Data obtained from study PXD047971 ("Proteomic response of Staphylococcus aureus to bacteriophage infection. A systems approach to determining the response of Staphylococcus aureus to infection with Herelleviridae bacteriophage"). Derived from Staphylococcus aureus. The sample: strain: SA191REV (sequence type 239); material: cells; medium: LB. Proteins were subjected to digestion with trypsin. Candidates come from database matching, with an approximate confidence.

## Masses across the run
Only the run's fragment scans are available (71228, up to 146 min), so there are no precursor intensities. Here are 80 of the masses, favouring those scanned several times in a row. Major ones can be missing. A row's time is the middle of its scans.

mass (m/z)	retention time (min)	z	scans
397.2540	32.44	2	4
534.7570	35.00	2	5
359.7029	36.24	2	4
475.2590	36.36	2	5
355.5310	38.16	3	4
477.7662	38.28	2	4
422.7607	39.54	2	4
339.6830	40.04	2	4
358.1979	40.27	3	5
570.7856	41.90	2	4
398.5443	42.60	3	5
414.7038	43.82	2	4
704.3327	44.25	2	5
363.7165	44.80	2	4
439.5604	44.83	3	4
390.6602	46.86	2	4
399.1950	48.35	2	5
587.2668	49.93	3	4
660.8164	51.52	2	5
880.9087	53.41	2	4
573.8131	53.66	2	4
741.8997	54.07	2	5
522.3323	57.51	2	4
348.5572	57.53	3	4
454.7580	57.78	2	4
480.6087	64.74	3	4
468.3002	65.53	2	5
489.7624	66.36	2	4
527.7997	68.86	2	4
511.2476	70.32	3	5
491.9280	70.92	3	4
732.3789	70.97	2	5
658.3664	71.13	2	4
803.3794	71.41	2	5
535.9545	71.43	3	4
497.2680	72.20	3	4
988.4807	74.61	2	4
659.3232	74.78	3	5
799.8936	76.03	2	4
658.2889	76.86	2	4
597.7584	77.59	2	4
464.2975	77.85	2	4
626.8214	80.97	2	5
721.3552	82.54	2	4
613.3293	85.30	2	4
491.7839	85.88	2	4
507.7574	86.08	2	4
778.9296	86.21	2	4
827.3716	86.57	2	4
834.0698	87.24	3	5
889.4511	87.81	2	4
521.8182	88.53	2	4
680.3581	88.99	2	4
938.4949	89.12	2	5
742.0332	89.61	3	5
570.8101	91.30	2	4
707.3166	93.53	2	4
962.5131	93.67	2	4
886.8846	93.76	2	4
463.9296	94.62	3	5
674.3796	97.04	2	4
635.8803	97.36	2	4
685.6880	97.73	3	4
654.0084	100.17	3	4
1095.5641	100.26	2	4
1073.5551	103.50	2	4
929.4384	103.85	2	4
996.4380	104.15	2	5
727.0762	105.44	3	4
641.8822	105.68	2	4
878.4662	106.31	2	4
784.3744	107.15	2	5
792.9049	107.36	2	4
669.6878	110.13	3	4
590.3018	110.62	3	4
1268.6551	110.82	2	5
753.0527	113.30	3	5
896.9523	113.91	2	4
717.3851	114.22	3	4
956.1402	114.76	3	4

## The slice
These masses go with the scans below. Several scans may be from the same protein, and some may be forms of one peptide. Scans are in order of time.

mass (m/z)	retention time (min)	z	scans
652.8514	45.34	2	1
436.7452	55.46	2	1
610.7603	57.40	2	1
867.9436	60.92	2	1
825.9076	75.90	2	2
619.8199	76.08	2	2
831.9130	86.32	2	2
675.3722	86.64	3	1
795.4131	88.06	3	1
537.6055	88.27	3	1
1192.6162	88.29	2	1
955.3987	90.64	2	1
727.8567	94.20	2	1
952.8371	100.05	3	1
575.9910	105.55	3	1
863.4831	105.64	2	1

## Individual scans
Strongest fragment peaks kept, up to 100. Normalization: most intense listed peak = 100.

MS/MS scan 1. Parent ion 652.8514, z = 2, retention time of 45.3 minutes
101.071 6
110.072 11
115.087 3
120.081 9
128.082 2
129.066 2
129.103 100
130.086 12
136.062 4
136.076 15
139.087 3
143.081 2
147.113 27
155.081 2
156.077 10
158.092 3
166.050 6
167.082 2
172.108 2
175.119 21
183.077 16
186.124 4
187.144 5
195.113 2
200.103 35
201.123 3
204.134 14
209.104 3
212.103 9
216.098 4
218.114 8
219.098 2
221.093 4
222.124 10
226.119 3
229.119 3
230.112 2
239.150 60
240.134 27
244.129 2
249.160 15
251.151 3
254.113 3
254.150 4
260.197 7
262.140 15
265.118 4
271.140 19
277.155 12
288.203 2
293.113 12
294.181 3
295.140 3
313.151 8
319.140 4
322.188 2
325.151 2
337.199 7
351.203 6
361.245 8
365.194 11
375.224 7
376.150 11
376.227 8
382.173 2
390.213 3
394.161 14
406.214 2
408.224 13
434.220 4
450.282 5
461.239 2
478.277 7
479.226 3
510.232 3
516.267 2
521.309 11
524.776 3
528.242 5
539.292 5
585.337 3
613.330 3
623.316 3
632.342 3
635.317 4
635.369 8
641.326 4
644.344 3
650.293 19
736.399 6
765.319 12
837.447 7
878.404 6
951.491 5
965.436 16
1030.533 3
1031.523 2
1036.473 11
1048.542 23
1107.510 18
Annotated peaks: 101.071 a(1), 120.081 imm F, 129.103 y(1)-H2O, 130.086 y(1)-NH3, 147.113 y(1), 186.124 y(2)-H2O, 204.134 y(2), 239.150 b(2)-H2O, 240.134 b(2)-NH3, 295.140 internal-PNT-H2O, 313.151 internal-PNT, 351.203 y(3), 390.213 y(4)-H2O, 408.224 y(4), 516.267 y(10)-NH3++, 521.309 y(5), 524.776 y(10)++, 528.242 internal-PNTSQ, 632.342 y(6)-NH3, 641.326 internal-PNTSQL, 644.344 precursor-NH3++, 736.399 y(7), 837.447 y(8), 951.491 y(9), 1030.533 y(10)-H2O, 1031.523 y(10)-NH3, 1048.542 y(10)
Proposed sequence: QKPNTSQLGFGK
Confidence: 99%

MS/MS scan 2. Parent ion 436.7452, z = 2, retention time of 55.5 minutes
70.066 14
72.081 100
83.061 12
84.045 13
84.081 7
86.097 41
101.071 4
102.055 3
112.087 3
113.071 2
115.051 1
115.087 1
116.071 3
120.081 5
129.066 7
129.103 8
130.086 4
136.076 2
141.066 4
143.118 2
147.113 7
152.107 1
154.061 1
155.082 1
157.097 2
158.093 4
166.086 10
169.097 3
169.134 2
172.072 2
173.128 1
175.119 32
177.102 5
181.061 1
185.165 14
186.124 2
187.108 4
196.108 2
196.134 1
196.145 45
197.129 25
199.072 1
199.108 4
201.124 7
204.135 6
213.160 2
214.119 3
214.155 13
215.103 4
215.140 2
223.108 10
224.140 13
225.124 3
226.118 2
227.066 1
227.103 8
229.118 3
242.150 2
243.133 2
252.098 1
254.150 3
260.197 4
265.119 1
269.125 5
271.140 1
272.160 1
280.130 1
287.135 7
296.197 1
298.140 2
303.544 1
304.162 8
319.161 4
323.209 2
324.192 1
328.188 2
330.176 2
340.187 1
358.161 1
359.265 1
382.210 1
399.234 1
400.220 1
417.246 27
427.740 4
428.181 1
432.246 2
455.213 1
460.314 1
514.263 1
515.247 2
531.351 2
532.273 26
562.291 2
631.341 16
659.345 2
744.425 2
Annotated peaks: 72.081 imm V, 84.045 imm E-H2O, 86.097 imm L/I, 101.071 a(1), 102.055 imm E, 112.087 imm R-NH3, 158.093 y(1)-NH3, 175.119 y(1), 185.165 internal-LV-CO, 187.108 internal-VD-CO, 201.124 internal-DI-CO, 213.160 internal-LV, 214.155 a(2), 215.103 internal-VD, 215.140 internal-IE-CO, 224.140 b(2)-H2O, 225.124 b(2)-NH3, 229.118 internal-DI, 242.150 b(2), 243.133 internal-IE, 287.135 y(2)-NH3, 304.162 y(2), 323.209 b(3)-H2O, 324.192 b(3)-NH3, 328.188 internal-LVD, 358.161 internal-DIE, 399.234 y(3)-H2O, 400.220 y(3)-NH3, 417.246 y(3), 427.740 precursor-H2O++, 514.263 y(4)-H2O, 515.247 y(4)-NH3, 532.273 y(4), 631.341 y(5), 744.425 y(6)
Proposed sequence: QLVDIER
Confidence: 50%
Close rivals: QLVDLER (50%)
Leucine and isoleucine cannot be told apart here.

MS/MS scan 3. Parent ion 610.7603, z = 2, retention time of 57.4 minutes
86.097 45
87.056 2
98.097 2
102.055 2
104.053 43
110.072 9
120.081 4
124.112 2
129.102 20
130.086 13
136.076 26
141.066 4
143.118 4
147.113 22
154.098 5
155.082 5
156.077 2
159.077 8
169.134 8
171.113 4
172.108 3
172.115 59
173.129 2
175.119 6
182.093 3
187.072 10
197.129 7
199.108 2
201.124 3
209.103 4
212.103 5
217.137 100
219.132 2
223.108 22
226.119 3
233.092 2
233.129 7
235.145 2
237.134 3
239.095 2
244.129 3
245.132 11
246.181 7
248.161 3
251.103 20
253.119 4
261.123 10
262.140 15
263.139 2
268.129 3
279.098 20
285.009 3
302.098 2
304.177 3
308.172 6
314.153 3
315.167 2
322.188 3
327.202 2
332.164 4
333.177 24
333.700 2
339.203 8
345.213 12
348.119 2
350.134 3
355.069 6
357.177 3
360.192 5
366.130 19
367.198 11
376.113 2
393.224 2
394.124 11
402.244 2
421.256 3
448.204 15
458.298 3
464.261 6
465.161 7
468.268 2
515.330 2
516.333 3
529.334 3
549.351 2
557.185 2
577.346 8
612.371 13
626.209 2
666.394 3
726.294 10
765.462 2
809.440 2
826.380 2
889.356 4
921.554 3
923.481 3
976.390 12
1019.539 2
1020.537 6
Annotated peaks: 86.097 imm L/I, 104.053 imm M, 129.102 y(1)-H2O, 130.086 y(1)-NH3, 136.076 imm Y, 147.113 y(1), 159.077 internal-DA-CO, 173.129 internal-LS-CO, 187.072 internal-DA, 201.124 internal-LS, 217.137 a(2), 223.108 internal-SY-CO, 233.092 internal-SY-H2O, 244.129 y(2)-H2O, 245.132 b(2), 251.103 internal-SY, 262.140 y(2), 279.098 internal-YD, 302.098 internal-DAD, 314.153 b(3)-H2O, 315.167 y(3)-H2O, 332.164 b(3), 333.177 y(3), 348.119 internal-SYD-H2O, 350.134 internal-YDA, 366.130 internal-SYD, 394.124 internal-DYD, 448.204 y(4), 465.161 internal-DYDA, 557.185 internal-YDYD, 726.294 y(6), 889.356 y(7), 976.390 y(8)
Proposed sequence: MLSYDYDADK
Confidence: 99%

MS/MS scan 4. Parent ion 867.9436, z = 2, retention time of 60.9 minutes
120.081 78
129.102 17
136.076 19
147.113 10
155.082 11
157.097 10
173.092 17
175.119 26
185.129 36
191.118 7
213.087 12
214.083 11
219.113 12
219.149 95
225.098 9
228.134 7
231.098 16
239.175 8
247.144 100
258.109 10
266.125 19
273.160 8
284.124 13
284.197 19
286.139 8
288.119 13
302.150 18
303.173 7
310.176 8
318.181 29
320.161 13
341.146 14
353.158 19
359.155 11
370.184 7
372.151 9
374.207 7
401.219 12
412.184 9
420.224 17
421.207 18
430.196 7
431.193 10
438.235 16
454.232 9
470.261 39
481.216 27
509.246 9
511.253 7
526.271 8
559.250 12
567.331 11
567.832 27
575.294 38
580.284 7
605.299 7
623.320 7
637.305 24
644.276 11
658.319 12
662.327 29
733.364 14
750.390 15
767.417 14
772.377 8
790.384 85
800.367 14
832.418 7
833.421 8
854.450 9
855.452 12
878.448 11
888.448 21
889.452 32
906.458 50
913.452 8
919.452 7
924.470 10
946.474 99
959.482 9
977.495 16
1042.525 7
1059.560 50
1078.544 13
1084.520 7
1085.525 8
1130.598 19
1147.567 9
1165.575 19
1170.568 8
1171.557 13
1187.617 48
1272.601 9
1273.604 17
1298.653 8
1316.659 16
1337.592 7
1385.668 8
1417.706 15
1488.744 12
Annotated peaks: 120.081 imm F, 129.102 y(1)-H2O, 136.076 imm Y, 147.113 y(1), 155.082 internal-AT-H2O, 157.097 internal-GV, 173.092 internal-AT, 185.129 internal-AL, 191.118 internal-FA-CO, 213.087 internal-TE-H2O, 219.113 internal-FA, 219.149 a(2), 225.098 internal-SH, 228.134 internal-VGA, 231.098 internal-TE, 247.144 b(2), 258.109 internal-EGA, 266.125 internal-HQ, 288.119 internal-TEG, 302.150 internal-FAT-H2O, 310.176 y(2), 318.181 b(3), 320.161 internal-FAT, 353.158 internal-SHQ, 359.155 internal-ATEG, 401.219 b(4)-H2O, 420.224 y(3)-H2O, 421.207 y(3)-NH3, 438.235 y(3), 575.294 y(4), 605.299 b(6), 658.319 b(7)-H2O, 662.327 y(5), 733.364 y(6), 772.377 y(7)-H2O, 790.384 y(7), 889.452 y(8), 946.474 y(9), 1042.525 y(10)-NH3, 1059.560 y(10), 1130.598 y(11), 1187.617 y(12), 1298.653 y(13)-H2O, 1316.659 y(13), 1417.706 y(14), 1488.744 y(15)
Proposed sequence: VFATEGALGVGASHQYK
Confidence: 99%

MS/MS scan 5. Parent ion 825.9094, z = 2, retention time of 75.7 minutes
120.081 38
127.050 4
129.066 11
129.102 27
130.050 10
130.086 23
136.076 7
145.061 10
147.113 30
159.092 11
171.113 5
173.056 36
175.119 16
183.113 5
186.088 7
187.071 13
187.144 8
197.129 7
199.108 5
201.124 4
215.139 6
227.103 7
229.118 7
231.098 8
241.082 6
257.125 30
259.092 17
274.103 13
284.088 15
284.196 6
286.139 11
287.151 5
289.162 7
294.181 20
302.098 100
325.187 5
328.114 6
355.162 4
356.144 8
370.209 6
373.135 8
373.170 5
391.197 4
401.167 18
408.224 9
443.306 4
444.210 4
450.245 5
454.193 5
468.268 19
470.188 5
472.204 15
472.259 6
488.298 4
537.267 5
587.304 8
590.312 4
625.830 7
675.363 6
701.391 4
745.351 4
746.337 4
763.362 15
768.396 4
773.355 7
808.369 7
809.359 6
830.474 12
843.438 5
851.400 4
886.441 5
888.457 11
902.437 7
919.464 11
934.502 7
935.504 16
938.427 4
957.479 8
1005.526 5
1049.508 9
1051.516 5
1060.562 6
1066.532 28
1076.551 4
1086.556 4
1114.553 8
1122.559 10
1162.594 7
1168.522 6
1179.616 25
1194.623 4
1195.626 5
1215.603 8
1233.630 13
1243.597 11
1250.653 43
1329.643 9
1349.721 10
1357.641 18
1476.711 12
Annotated peaks: 120.081 imm F, 129.102 y(1)-H2O, 130.086 y(1)-NH3, 145.061 a(2), 147.113 y(1), 171.113 internal-VA, 173.056 b(2), 187.071 internal-GE, 199.108 internal-PE-CO, 201.124 internal-EV-CO, 227.103 internal-PE, 229.118 internal-EV, 231.098 internal-EE-CO, 241.082 internal-EE-H2O, 259.092 internal-EE, 274.103 a(3), 284.088 b(3)-H2O, 284.196 internal-VAL, 286.139 internal-GEV, 294.181 y(2), 302.098 b(3), 356.144 internal-PEE, 373.135 internal-EEN, 373.170 a(4), 391.197 y(3)-NH3, 401.167 b(4), 408.224 y(3), 444.210 a(5), 454.193 b(5)-H2O, 470.188 internal-PEEN, 472.204 b(5), 488.298 internal-ALFR, 537.267 y(4), 590.312 y(9)++, 625.830 y(10)++, 675.363 y(11)++, 745.351 y(6)-H2O, 746.337 y(6)-NH3, 763.362 y(6), 768.396 y(13)++, 888.457 b(8), 902.437 y(7)-NH3, 919.464 y(7), 1049.508 y(8)-NH3, 1066.532 y(8), 1086.556 a(10), 1114.553 b(10), 1162.594 y(9)-NH3, 1179.616 y(9), 1215.603 a(11), 1233.630 y(10)-NH3, 1243.597 b(11), 1250.653 y(10), 1329.643 a(12), 1349.721 y(11), 1357.641 b(12)
Proposed sequence: DGEVALFRPEENFK
Confidence: 99%

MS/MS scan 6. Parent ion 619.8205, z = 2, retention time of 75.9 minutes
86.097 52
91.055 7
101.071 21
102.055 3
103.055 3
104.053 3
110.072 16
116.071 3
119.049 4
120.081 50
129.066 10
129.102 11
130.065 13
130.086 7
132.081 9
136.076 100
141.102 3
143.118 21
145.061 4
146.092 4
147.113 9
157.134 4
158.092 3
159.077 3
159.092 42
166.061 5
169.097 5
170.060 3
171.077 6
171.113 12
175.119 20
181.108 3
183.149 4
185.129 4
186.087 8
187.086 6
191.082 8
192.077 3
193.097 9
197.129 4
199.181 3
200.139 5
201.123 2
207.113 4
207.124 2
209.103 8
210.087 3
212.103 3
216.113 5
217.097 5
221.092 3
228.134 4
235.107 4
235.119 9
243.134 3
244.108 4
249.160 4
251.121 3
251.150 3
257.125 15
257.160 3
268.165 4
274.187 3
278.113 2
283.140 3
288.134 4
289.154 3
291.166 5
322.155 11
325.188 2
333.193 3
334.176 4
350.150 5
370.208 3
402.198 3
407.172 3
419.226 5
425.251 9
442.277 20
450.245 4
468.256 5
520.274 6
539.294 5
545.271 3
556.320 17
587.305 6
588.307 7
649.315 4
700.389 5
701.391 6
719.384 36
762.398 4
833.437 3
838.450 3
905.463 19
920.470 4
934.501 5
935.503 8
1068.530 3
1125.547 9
Annotated peaks: 86.097 imm L/I, 101.071 imm Q, 102.055 imm E, 120.081 imm F, 129.102 y(1)-H2O, 130.086 y(1)-NH3, 143.118 a(2), 147.113 y(1), 171.113 b(2), 291.166 y(3), 402.198 y(4)-NH3, 419.226 y(4), 520.274 y(5), 649.315 y(6), 762.398 y(7), 833.437 y(8), 920.470 y(9)
Proposed sequence: GIFSALETQGSK picked at isotope +1
Confidence: 90%

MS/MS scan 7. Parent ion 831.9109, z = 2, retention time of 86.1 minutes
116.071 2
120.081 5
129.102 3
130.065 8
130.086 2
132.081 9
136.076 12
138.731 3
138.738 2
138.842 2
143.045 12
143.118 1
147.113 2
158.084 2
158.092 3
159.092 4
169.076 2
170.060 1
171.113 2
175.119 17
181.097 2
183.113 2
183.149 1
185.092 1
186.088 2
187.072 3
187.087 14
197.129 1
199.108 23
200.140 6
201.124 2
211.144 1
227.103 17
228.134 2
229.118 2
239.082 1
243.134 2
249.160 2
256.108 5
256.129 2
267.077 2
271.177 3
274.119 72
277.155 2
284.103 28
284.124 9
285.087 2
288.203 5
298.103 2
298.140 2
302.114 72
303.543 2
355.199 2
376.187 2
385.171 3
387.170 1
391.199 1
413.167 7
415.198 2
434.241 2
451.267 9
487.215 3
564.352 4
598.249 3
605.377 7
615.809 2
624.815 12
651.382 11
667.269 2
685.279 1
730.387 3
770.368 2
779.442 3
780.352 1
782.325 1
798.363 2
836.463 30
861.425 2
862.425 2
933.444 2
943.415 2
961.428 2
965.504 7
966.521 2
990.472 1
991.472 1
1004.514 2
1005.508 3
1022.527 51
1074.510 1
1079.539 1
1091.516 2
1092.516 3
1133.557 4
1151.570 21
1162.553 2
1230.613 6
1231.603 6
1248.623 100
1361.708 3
Annotated peaks: 136.076 imm Y, 158.092 y(1)-NH3, 159.092 imm W, 175.119 y(1), 183.113 internal-SL-H2O, 183.149 internal-IP-CO, 186.088 internal-GQ, 187.072 internal-EG, 199.108 internal-PE-CO, 201.124 internal-SL, 211.144 internal-IP, 227.103 internal-PE, 249.160 internal-LY-CO, 271.177 y(2)-NH3, 274.119 a(2), 277.155 internal-LY, 284.103 b(2)-H2O, 284.124 internal-PEG, 288.203 y(2), 302.114 b(2), 413.167 internal-PEGE, 415.198 b(3), 434.241 y(3)-NH3, 451.267 y(3), 564.352 y(4), 598.249 internal-PEGEGQ, 615.809 y(11)-H2O++, 624.815 y(11)++, 651.382 y(5), 779.442 y(6), 836.463 y(7), 965.504 y(8), 1004.514 y(9)-H2O, 1005.508 y(9)-NH3, 1022.527 y(9), 1133.557 y(10)-H2O, 1151.570 y(10), 1230.613 y(11)-H2O, 1231.603 y(11)-NH3, 1248.623 y(11), 1361.708 y(12)
Proposed sequence: DWIPEGEGQSLYIR
Confidence: 98%

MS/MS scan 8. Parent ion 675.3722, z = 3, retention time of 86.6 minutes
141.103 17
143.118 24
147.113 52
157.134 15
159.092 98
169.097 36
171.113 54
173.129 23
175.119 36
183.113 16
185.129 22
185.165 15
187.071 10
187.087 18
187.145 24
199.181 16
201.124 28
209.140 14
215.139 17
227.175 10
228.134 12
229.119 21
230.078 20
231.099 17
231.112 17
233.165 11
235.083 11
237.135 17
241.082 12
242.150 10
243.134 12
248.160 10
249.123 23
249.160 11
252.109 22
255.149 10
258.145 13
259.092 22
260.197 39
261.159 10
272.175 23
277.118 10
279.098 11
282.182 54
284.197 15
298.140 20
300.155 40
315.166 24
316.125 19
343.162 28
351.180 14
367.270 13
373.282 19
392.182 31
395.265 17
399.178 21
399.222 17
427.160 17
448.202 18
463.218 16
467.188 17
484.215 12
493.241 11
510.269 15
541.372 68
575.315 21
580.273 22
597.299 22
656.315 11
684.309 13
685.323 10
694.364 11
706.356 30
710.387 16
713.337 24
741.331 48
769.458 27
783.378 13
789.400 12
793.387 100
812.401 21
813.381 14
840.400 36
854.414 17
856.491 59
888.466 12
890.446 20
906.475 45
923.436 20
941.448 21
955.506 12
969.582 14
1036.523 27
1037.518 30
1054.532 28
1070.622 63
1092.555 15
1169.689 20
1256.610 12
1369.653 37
Annotated peaks: 143.118 a(2), 147.113 y(1), 171.113 b(2), 187.145 y(3)++, 228.134 b(3), 230.078 internal-GGD, 258.145 internal-ISG, 260.197 y(2), 282.182 internal-PAL, 315.166 a(4), 316.125 internal-SGGN, 343.162 b(4), 351.180 internal-NHV, 373.282 y(3), 395.265 internal-PALI, 399.178 internal-FNH, 541.372 y(5), 769.458 y(8), 854.414 b(8), 856.491 y(9), 955.506 y(19)++, 969.582 y(10), 1036.523 b(10)-H2O, 1037.518 b(10)-H2O isotope, 1054.532 b(10), 1070.622 y(11), 1169.689 y(12)
Proposed sequence: IGGDLFNHVTISGGNPALIK picked at isotope +1
Confidence: 99%

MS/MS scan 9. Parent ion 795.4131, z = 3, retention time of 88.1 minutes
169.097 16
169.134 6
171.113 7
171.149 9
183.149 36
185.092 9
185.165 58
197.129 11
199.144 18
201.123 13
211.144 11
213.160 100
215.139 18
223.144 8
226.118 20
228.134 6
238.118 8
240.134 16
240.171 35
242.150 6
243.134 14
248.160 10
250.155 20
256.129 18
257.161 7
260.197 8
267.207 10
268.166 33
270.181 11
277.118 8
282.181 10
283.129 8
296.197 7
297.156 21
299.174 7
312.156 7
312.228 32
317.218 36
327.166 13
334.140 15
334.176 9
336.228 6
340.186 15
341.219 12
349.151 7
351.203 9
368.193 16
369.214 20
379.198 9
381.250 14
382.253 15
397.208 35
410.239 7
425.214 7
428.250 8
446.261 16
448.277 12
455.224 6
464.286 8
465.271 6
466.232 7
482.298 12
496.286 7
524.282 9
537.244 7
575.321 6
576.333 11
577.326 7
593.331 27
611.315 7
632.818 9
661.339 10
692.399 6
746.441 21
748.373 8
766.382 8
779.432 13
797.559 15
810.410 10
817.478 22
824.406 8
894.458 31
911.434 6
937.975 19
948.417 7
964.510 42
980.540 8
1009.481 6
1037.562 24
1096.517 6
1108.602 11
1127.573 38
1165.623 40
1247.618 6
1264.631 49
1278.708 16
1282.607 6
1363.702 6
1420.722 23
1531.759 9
Annotated peaks: 238.118 internal-SPA-H2O, 240.134 internal-PAA, 240.171 a(3), 250.155 b(3)-H2O, 256.129 internal-SPA, 260.197 y(2), 268.166 b(3), 317.218 y(3), 327.166 internal-SPAA, 334.140 internal-FEG, 334.176 internal-SVF, 340.186 internal-PIE, 349.151 internal-YGQ, 368.193 internal-PAAQ, 369.214 a(4), 379.198 b(4)-H2O, 397.208 b(4), 425.214 internal-PAAQG, 428.250 y(4)-H2O, 446.261 y(4), 524.282 internal-PAAQGV, 575.321 y(5)-H2O, 593.331 y(5), 632.818 y(11)++, 692.399 y(6), 766.382 y(14)-NH3++, 779.432 y(7), 810.410 y(15)++, 894.458 y(17)++, 937.975 y(18)++, 964.510 b(10), 1127.573 y(10), 1264.631 y(11), 1363.702 y(12), 1420.722 b(14), 1531.759 y(14)-NH3
Proposed sequence: GPIEISPAAQGVHYGQSVFEGLK
Confidence: 99%

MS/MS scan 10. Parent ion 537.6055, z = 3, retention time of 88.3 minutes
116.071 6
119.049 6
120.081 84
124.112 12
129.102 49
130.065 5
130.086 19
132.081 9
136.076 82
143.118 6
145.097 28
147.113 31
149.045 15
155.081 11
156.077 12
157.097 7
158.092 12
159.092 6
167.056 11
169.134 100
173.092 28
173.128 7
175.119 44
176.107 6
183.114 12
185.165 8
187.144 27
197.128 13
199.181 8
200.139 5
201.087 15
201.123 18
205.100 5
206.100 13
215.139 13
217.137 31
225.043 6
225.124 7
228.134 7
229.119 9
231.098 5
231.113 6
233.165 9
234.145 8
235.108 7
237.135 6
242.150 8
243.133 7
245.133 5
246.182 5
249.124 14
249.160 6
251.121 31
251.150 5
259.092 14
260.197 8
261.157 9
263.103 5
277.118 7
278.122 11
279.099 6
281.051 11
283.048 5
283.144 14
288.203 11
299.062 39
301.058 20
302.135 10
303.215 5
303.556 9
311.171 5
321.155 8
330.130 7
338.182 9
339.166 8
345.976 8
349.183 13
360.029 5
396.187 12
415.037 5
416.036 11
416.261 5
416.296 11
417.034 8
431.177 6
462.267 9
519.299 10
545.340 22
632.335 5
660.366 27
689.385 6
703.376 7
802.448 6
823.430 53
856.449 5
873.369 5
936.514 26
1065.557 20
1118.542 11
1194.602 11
Annotated peaks: 136.076 imm Y, 158.092 y(1)-NH3, 175.119 y(1), 200.139 y(3)-NH3++, 217.137 a(2), 245.133 b(2), 302.135 internal-TAE, 303.215 y(2), 330.130 internal-AEE, 416.296 y(3), 431.177 internal-TAEE, 545.340 y(4), 660.366 y(5), 823.430 y(6), 936.514 y(7), 1065.557 y(8), 1194.602 y(9)
Proposed sequence: LMTAEEIYDELKR
Confidence: 99%

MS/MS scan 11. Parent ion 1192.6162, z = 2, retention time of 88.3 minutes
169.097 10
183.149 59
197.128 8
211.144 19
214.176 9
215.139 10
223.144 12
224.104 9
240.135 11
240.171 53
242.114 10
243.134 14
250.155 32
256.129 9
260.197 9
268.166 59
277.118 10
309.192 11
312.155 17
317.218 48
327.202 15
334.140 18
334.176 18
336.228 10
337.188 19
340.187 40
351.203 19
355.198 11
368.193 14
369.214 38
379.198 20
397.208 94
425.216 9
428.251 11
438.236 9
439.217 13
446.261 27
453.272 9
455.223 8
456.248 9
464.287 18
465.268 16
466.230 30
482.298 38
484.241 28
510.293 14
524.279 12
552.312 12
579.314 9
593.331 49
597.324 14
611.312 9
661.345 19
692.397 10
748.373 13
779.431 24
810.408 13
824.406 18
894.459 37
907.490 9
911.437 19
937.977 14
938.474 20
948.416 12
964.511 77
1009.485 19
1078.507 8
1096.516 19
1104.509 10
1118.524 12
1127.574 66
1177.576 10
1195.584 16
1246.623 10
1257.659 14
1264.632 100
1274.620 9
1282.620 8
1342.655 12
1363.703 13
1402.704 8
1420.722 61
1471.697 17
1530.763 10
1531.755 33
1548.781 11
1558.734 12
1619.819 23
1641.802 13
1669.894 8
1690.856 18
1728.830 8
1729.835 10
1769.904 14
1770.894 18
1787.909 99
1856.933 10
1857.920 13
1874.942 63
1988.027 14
The same neutral mass as scan 9, in a different charge state and at about the same time. The peaks in common include that scan's y(6), y(7), y(10), y(11), y(12), y(15)++, y(17)++ and y(18)++.
Annotated peaks: 169.097 internal-PA, 183.149 internal-PI-CO, 211.144 internal-PI, 215.139 internal-IE-CO, 240.135 internal-PAA, 240.171 a(3), 243.134 internal-IE, 250.155 b(3)-H2O, 256.129 internal-SPA, 260.197 y(2), 268.166 b(3), 277.118 internal-FE, 317.218 y(3), 334.140 internal-FEG, 334.176 internal-SVF, 340.187 internal-PIE, 368.193 internal-PAAQ, 369.214 a(4), 379.198 b(4)-H2O, 397.208 b(4), 425.216 internal-PAAQG, 428.251 y(4)-H2O, 446.261 y(4), 453.272 internal-PIEI, 482.298 a(5), 510.293 b(5), 524.279 internal-PAAQGV, 579.314 b(6)-H2O, 593.331 y(5), 597.324 b(6), 692.397 y(6), 779.431 y(7), 810.408 y(15)++, 894.459 y(17)++, 907.490 y(8), 937.977 y(18)++, 938.474 y(18)++ isotope, 964.511 b(10), 1127.574 y(10), 1246.623 y(11)-H2O, 1257.659 b(13), 1264.632 y(11), 1363.703 y(12), 1402.704 b(14)-H2O, 1420.722 b(14), 1530.763 y(14)-H2O, 1531.755 y(14)-NH3, 1548.781 y(14), 1619.819 y(15), 1690.856 y(16), 1769.904 y(17)-H2O, 1770.894 y(17)-NH3, 1787.909 y(17), 1856.933 y(18)-H2O, 1857.920 y(18)-NH3, 1874.942 y(18), 1988.027 y(19)
Proposed sequence: GPIEISPAAQGVHYGQSVFEGLK
Confidence: 99%

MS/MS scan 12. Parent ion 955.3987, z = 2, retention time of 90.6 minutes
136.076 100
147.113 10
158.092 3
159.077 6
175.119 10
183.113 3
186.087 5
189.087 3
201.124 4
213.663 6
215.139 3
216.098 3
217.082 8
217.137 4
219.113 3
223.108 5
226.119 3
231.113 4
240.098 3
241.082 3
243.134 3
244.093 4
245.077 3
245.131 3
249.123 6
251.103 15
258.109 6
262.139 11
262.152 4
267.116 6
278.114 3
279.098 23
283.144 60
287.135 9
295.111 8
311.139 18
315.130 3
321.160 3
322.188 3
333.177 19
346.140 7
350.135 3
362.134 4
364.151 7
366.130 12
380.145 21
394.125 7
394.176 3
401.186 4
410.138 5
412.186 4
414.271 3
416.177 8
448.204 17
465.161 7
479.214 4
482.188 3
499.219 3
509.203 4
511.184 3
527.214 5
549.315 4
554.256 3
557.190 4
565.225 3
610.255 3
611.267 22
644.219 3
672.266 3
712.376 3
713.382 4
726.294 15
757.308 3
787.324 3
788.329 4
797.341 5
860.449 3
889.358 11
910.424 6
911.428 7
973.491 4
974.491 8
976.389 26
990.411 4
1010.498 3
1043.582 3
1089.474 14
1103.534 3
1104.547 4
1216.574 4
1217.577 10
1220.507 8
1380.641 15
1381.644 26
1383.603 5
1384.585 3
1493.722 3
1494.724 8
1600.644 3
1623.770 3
Relative to scan 3, the neutral mass is about 689.28 Da heavier. Shared peaks include scan 3's y(1), y(2), y(3), y(4), y(6), y(7) and y(8).
Annotated peaks: 136.076 imm Y, 147.113 y(1), 183.113 internal-LS-H2O, 189.087 internal-TD-CO, 201.124 internal-LS, 217.082 internal-TD, 217.137 internal-ML-CO, 223.108 internal-SY-CO, 231.113 internal-FT-H2O, 245.131 internal-ML, 249.123 internal-FT, 251.103 internal-SY, 262.139 y(2), 267.116 internal-YM-CO, 279.098 internal-DY, 283.144 a(2), 295.111 internal-YM, 311.139 b(2), 333.177 y(3), 346.140 internal-FTD-H2O, 350.135 internal-YDA, 362.134 internal-TDY-H2O, 364.151 internal-FTD, 366.130 internal-SYD, 380.145 internal-TDY, 394.125 internal-DYD, 394.176 b(3)-H2O, 410.138 internal-DYM, 412.186 b(3), 448.204 y(4), 465.161 internal-DYDA, 479.214 internal-LSYD, 499.219 a(4), 509.203 b(4)-H2O, 511.184 internal-TDYM, 527.214 b(4), 557.190 internal-YDYD, 611.267 y(5), 672.266 b(5)-H2O, 726.294 y(6), 889.358 y(7), 976.389 y(8), 1089.474 y(9), 1220.507 y(10)
Proposed sequence: YFTDYMLSYDYDADK
Confidence: 99%
Looks chimeric with: TGQEIYNENFYGGIFR/2 at m/z 954.45, with 159.077 b(2), 175.119 y(1), 287.135 b(3), 322.188 y(2), 416.177 b(4), 549.315 y(5), 712.376 y(6), 973.491 y(8), 1216.574 y(10)

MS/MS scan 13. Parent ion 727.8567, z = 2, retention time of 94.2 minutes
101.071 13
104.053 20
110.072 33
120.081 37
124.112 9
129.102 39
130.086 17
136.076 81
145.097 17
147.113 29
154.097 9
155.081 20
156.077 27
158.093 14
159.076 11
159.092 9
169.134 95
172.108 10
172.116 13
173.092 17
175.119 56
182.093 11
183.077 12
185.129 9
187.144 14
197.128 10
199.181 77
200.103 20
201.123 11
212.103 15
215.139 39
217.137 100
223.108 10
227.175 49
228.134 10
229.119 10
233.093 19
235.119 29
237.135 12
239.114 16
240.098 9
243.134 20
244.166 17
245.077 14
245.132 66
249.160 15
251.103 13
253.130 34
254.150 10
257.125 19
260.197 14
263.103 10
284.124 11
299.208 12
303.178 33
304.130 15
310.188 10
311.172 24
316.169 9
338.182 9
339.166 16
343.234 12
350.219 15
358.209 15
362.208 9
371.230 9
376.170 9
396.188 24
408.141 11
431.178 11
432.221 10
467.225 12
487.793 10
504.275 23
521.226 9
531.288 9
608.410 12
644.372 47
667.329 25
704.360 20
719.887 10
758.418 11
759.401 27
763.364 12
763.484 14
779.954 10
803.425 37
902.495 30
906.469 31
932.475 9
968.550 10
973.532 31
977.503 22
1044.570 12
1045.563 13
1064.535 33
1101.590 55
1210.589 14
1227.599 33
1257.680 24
Against scan 10, this peptide measures about 156.10 Da lighter. Recurring here: scan 10's b(2). Moved by the same mass: scan 10's y(3) to 260.197 (y(2) here), y(6) to 667.329 (y(5) here).
Annotated peaks: 104.053 imm M, 129.102 y(1)-H2O, 130.086 y(1)-NH3, 136.076 imm Y, 147.113 y(1), 217.137 a(2), 245.132 b(2), 260.197 y(2), 371.230 y(3)-H2O, 667.329 y(5), 1210.589 y(10)
Proposed sequence: LMTAEEIYDELK
Confidence: 90%
Looks chimeric with: ILYSAFDLVEQR/2 at m/z 727.39, with 175.119 y(1), 227.175 b(2), 303.178 y(2), 432.221 y(3), 531.288 y(4), 644.372 y(5), 759.401 y(6), 906.469 y(7), 977.503 y(8), 1064.535 y(9), 1227.599 y(10)

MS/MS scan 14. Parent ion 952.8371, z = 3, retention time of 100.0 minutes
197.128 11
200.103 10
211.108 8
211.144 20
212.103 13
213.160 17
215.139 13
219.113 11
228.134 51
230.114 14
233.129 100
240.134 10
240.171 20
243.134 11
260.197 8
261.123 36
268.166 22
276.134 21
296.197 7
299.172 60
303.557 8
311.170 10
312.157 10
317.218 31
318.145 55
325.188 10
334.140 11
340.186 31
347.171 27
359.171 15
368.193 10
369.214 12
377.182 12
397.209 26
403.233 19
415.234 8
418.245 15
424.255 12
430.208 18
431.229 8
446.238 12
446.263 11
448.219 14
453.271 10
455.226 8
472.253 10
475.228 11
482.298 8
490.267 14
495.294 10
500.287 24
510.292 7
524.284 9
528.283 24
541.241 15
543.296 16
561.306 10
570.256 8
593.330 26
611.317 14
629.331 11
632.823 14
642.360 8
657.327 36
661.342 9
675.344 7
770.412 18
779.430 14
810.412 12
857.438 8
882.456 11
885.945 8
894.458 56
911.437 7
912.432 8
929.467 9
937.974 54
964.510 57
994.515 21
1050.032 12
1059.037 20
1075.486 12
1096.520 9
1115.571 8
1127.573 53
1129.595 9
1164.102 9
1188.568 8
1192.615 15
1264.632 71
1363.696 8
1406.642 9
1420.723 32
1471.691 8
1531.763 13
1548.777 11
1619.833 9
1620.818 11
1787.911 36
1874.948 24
Relative to scan 11, this peptide measures about 472.27 Da heavier. Shared peaks include that scan's y(11), y(12), y(14), y(15)++, y(17), y(17)++, y(18) and y(18)++.
Annotated peaks: 213.160 b(2), 240.134 internal-PAA, 260.197 y(2), 268.166 internal-GPI, 317.218 y(3), 318.145 internal-PYG, 334.140 internal-FEG, 340.186 internal-PIE, 368.193 internal-PAAQ, 369.214 internal-ISPA, 397.209 internal-GPIE, 431.229 internal-YGPI, 446.263 y(4), 453.271 internal-PIEI, 524.284 internal-PAAQGV, 528.283 internal-PYGPI, 593.330 y(5), 632.823 y(11)++, 657.327 internal-PYGPIE, 779.430 y(7), 810.412 y(15)++, 885.945 y(17)-NH3++, 894.458 y(17)++, 929.467 y(18)-NH3++, 937.974 y(18)++, 964.510 y(9), 994.515 y(19)++, 1050.032 y(20)-H2O++, 1059.037 y(20)++, 1115.571 y(21)++, 1127.573 y(10), 1164.102 y(22)++, 1192.615 y(23)++, 1264.632 y(11), 1363.696 y(12), 1420.723 y(13), 1531.763 y(14)-NH3, 1548.777 y(14), 1787.911 y(17), 1874.948 y(18)
Proposed sequence: IVPYGPIEISPAAQGVHYGQSVFEGLK
Confidence: 99%

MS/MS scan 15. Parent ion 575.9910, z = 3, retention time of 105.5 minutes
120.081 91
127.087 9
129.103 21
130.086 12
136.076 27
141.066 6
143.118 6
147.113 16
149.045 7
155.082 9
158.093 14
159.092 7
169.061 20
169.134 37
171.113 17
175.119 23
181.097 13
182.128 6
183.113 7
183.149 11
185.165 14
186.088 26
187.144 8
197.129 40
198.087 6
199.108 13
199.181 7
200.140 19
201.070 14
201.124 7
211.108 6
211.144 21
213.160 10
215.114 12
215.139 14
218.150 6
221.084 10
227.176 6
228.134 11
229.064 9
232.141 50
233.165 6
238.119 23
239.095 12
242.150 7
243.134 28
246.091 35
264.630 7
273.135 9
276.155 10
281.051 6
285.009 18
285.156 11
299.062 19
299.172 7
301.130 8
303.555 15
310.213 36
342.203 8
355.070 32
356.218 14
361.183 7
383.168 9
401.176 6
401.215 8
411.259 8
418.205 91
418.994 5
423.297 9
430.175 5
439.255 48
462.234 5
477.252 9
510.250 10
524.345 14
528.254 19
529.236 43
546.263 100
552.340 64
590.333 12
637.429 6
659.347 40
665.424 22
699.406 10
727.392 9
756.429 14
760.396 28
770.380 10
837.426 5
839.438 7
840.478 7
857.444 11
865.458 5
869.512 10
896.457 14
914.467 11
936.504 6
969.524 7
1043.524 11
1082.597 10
Annotated peaks: 120.081 imm F, 127.087 internal-GP-CO, 155.082 internal-GP, 158.093 y(1)-NH3, 169.134 internal-PV-CO, 171.113 internal-PT-CO, 175.119 y(1), 181.097 y(3)++, 183.149 a(2), 185.165 internal-VL-CO, 186.088 internal-QG, 187.144 internal-TI-CO, 197.129 internal-PV, 199.108 internal-PT, 211.144 b(2), 213.160 internal-VL, 215.114 y(2)-NH3, 215.139 internal-TI, 232.141 y(2), 242.150 internal-IQ, 243.134 internal-LE, 264.630 y(5)-H2O++, 299.172 internal-IQG, 310.213 b(3), 342.203 internal-VLE, 356.218 internal-LEI, 361.183 y(3), 401.176 y(4)-NH3, 418.205 y(4), 423.297 b(4), 439.255 internal-PVLE, 524.345 a(5), 528.254 y(5)-H2O, 529.236 y(5)-NH3, 546.263 y(5), 552.340 b(5), 637.429 a(6), 659.347 y(6), 665.424 b(6), 699.406 internal-PVLEIF, 760.396 y(7), 839.438 y(8)-H2O, 857.444 y(8), 869.512 b(8), 896.457 y(9)-H2O, 914.467 y(9), 1043.524 y(10)-H2O
Proposed sequence: IPVLEIFGPTIQGEGR
Confidence: 99%

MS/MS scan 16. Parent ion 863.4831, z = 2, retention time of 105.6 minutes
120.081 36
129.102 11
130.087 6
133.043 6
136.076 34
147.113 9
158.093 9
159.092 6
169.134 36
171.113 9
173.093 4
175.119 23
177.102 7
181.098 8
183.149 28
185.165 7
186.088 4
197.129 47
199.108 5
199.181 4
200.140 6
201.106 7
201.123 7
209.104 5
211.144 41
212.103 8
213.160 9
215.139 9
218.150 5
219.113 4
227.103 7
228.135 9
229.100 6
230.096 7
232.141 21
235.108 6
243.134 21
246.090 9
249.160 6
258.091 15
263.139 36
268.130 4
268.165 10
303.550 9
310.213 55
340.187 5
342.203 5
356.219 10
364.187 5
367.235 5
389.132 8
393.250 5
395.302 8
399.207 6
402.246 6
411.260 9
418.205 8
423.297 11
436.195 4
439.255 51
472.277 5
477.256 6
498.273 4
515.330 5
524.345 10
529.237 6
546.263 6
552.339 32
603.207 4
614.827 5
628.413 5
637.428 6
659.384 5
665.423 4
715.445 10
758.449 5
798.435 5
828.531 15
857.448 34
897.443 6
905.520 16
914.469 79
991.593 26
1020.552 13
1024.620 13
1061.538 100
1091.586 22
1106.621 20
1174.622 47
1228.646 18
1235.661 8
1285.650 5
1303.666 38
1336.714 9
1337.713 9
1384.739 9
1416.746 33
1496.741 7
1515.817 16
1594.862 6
Same neutral mass as scan 15, at another charge and at about the same time. The peaks in common include scan 15's b(5), b(6), y(1), y(2), y(4), y(5), y(8) and y(9).
Annotated peaks: 120.081 imm F, 158.093 y(1)-NH3, 169.134 internal-PV-CO, 171.113 internal-PT-CO, 175.119 y(1), 181.098 internal-PT-H2O, 183.149 a(2), 185.165 internal-VL-CO, 186.088 internal-QG, 197.129 internal-PV, 199.108 internal-PT, 211.144 b(2), 213.160 internal-VL, 215.139 internal-TI, 232.141 y(2), 243.134 internal-LE, 310.213 b(3), 342.203 internal-VLE, 356.219 internal-LEI, 395.302 a(4), 418.205 y(4), 423.297 b(4), 439.255 internal-PVLE, 524.345 a(5), 529.237 y(5)-NH3, 546.263 y(5), 552.339 b(5), 637.428 a(6), 665.423 b(6), 857.448 y(8), 897.443 y(9)-NH3, 914.469 y(9), 1061.538 y(10), 1174.622 y(11), 1285.650 y(12)-H2O, 1303.666 y(12), 1416.746 y(13), 1515.817 y(14), 1594.862 y(15)-H2O
Proposed sequence: IPVLEIFGPTIQGEGR
Confidence: 99%

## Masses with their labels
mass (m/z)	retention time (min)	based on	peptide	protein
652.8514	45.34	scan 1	QKPNTSQLGFGK	ilvE
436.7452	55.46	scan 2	QLVDIER (I or L uncertain)	ilvE
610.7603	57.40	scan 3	MLSYDYDADK	ilvE
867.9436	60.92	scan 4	VFATEGALGVGASHQYK	ilvE
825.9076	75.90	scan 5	DGEVALFRPEENFK	ilvE
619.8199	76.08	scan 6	GIFSALETQGSK picked at isotope +1	queE
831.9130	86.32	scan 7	DWIPEGEGQSLYIR	ilvE
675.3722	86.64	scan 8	IGGDLFNHVTISGGNPALIK picked at isotope +1	queE
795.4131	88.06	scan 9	GPIEISPAAQGVHYGQSVFEGLK	ilvE
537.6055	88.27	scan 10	LMTAEEIYDELKR	queE
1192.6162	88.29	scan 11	GPIEISPAAQGVHYGQSVFEGLK	ilvE
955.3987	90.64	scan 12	YFTDYMLSYDYDADK	ilvE
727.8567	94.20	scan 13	LMTAEEIYDELK	queE
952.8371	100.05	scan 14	IVPYGPIEISPAAQGVHYGQSVFEGLK	ilvE
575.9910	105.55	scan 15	IPVLEIFGPTIQGEGR	queE
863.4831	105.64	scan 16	IPVLEIFGPTIQGEGR	queE

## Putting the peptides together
- Scans 1, 2, 3, 4, 5, 7, 9, 11, 12 and 14: 9 peptides of Probable branched-chain-amino-acid aminotransferase (ilvE, P63512). These scans cover residues 15-41, 48-74, 79-92, 117-137 and 140-156 of its 358 residues.
- Scans 6, 8, 10, 13, 15 and 16: 5 peptides of 7-carboxy-7-deazaguanine synthase (queE, A0AAE8P9Y3). These scans cover residues 4-19, 56-88 and 101-112 of its 237 residues.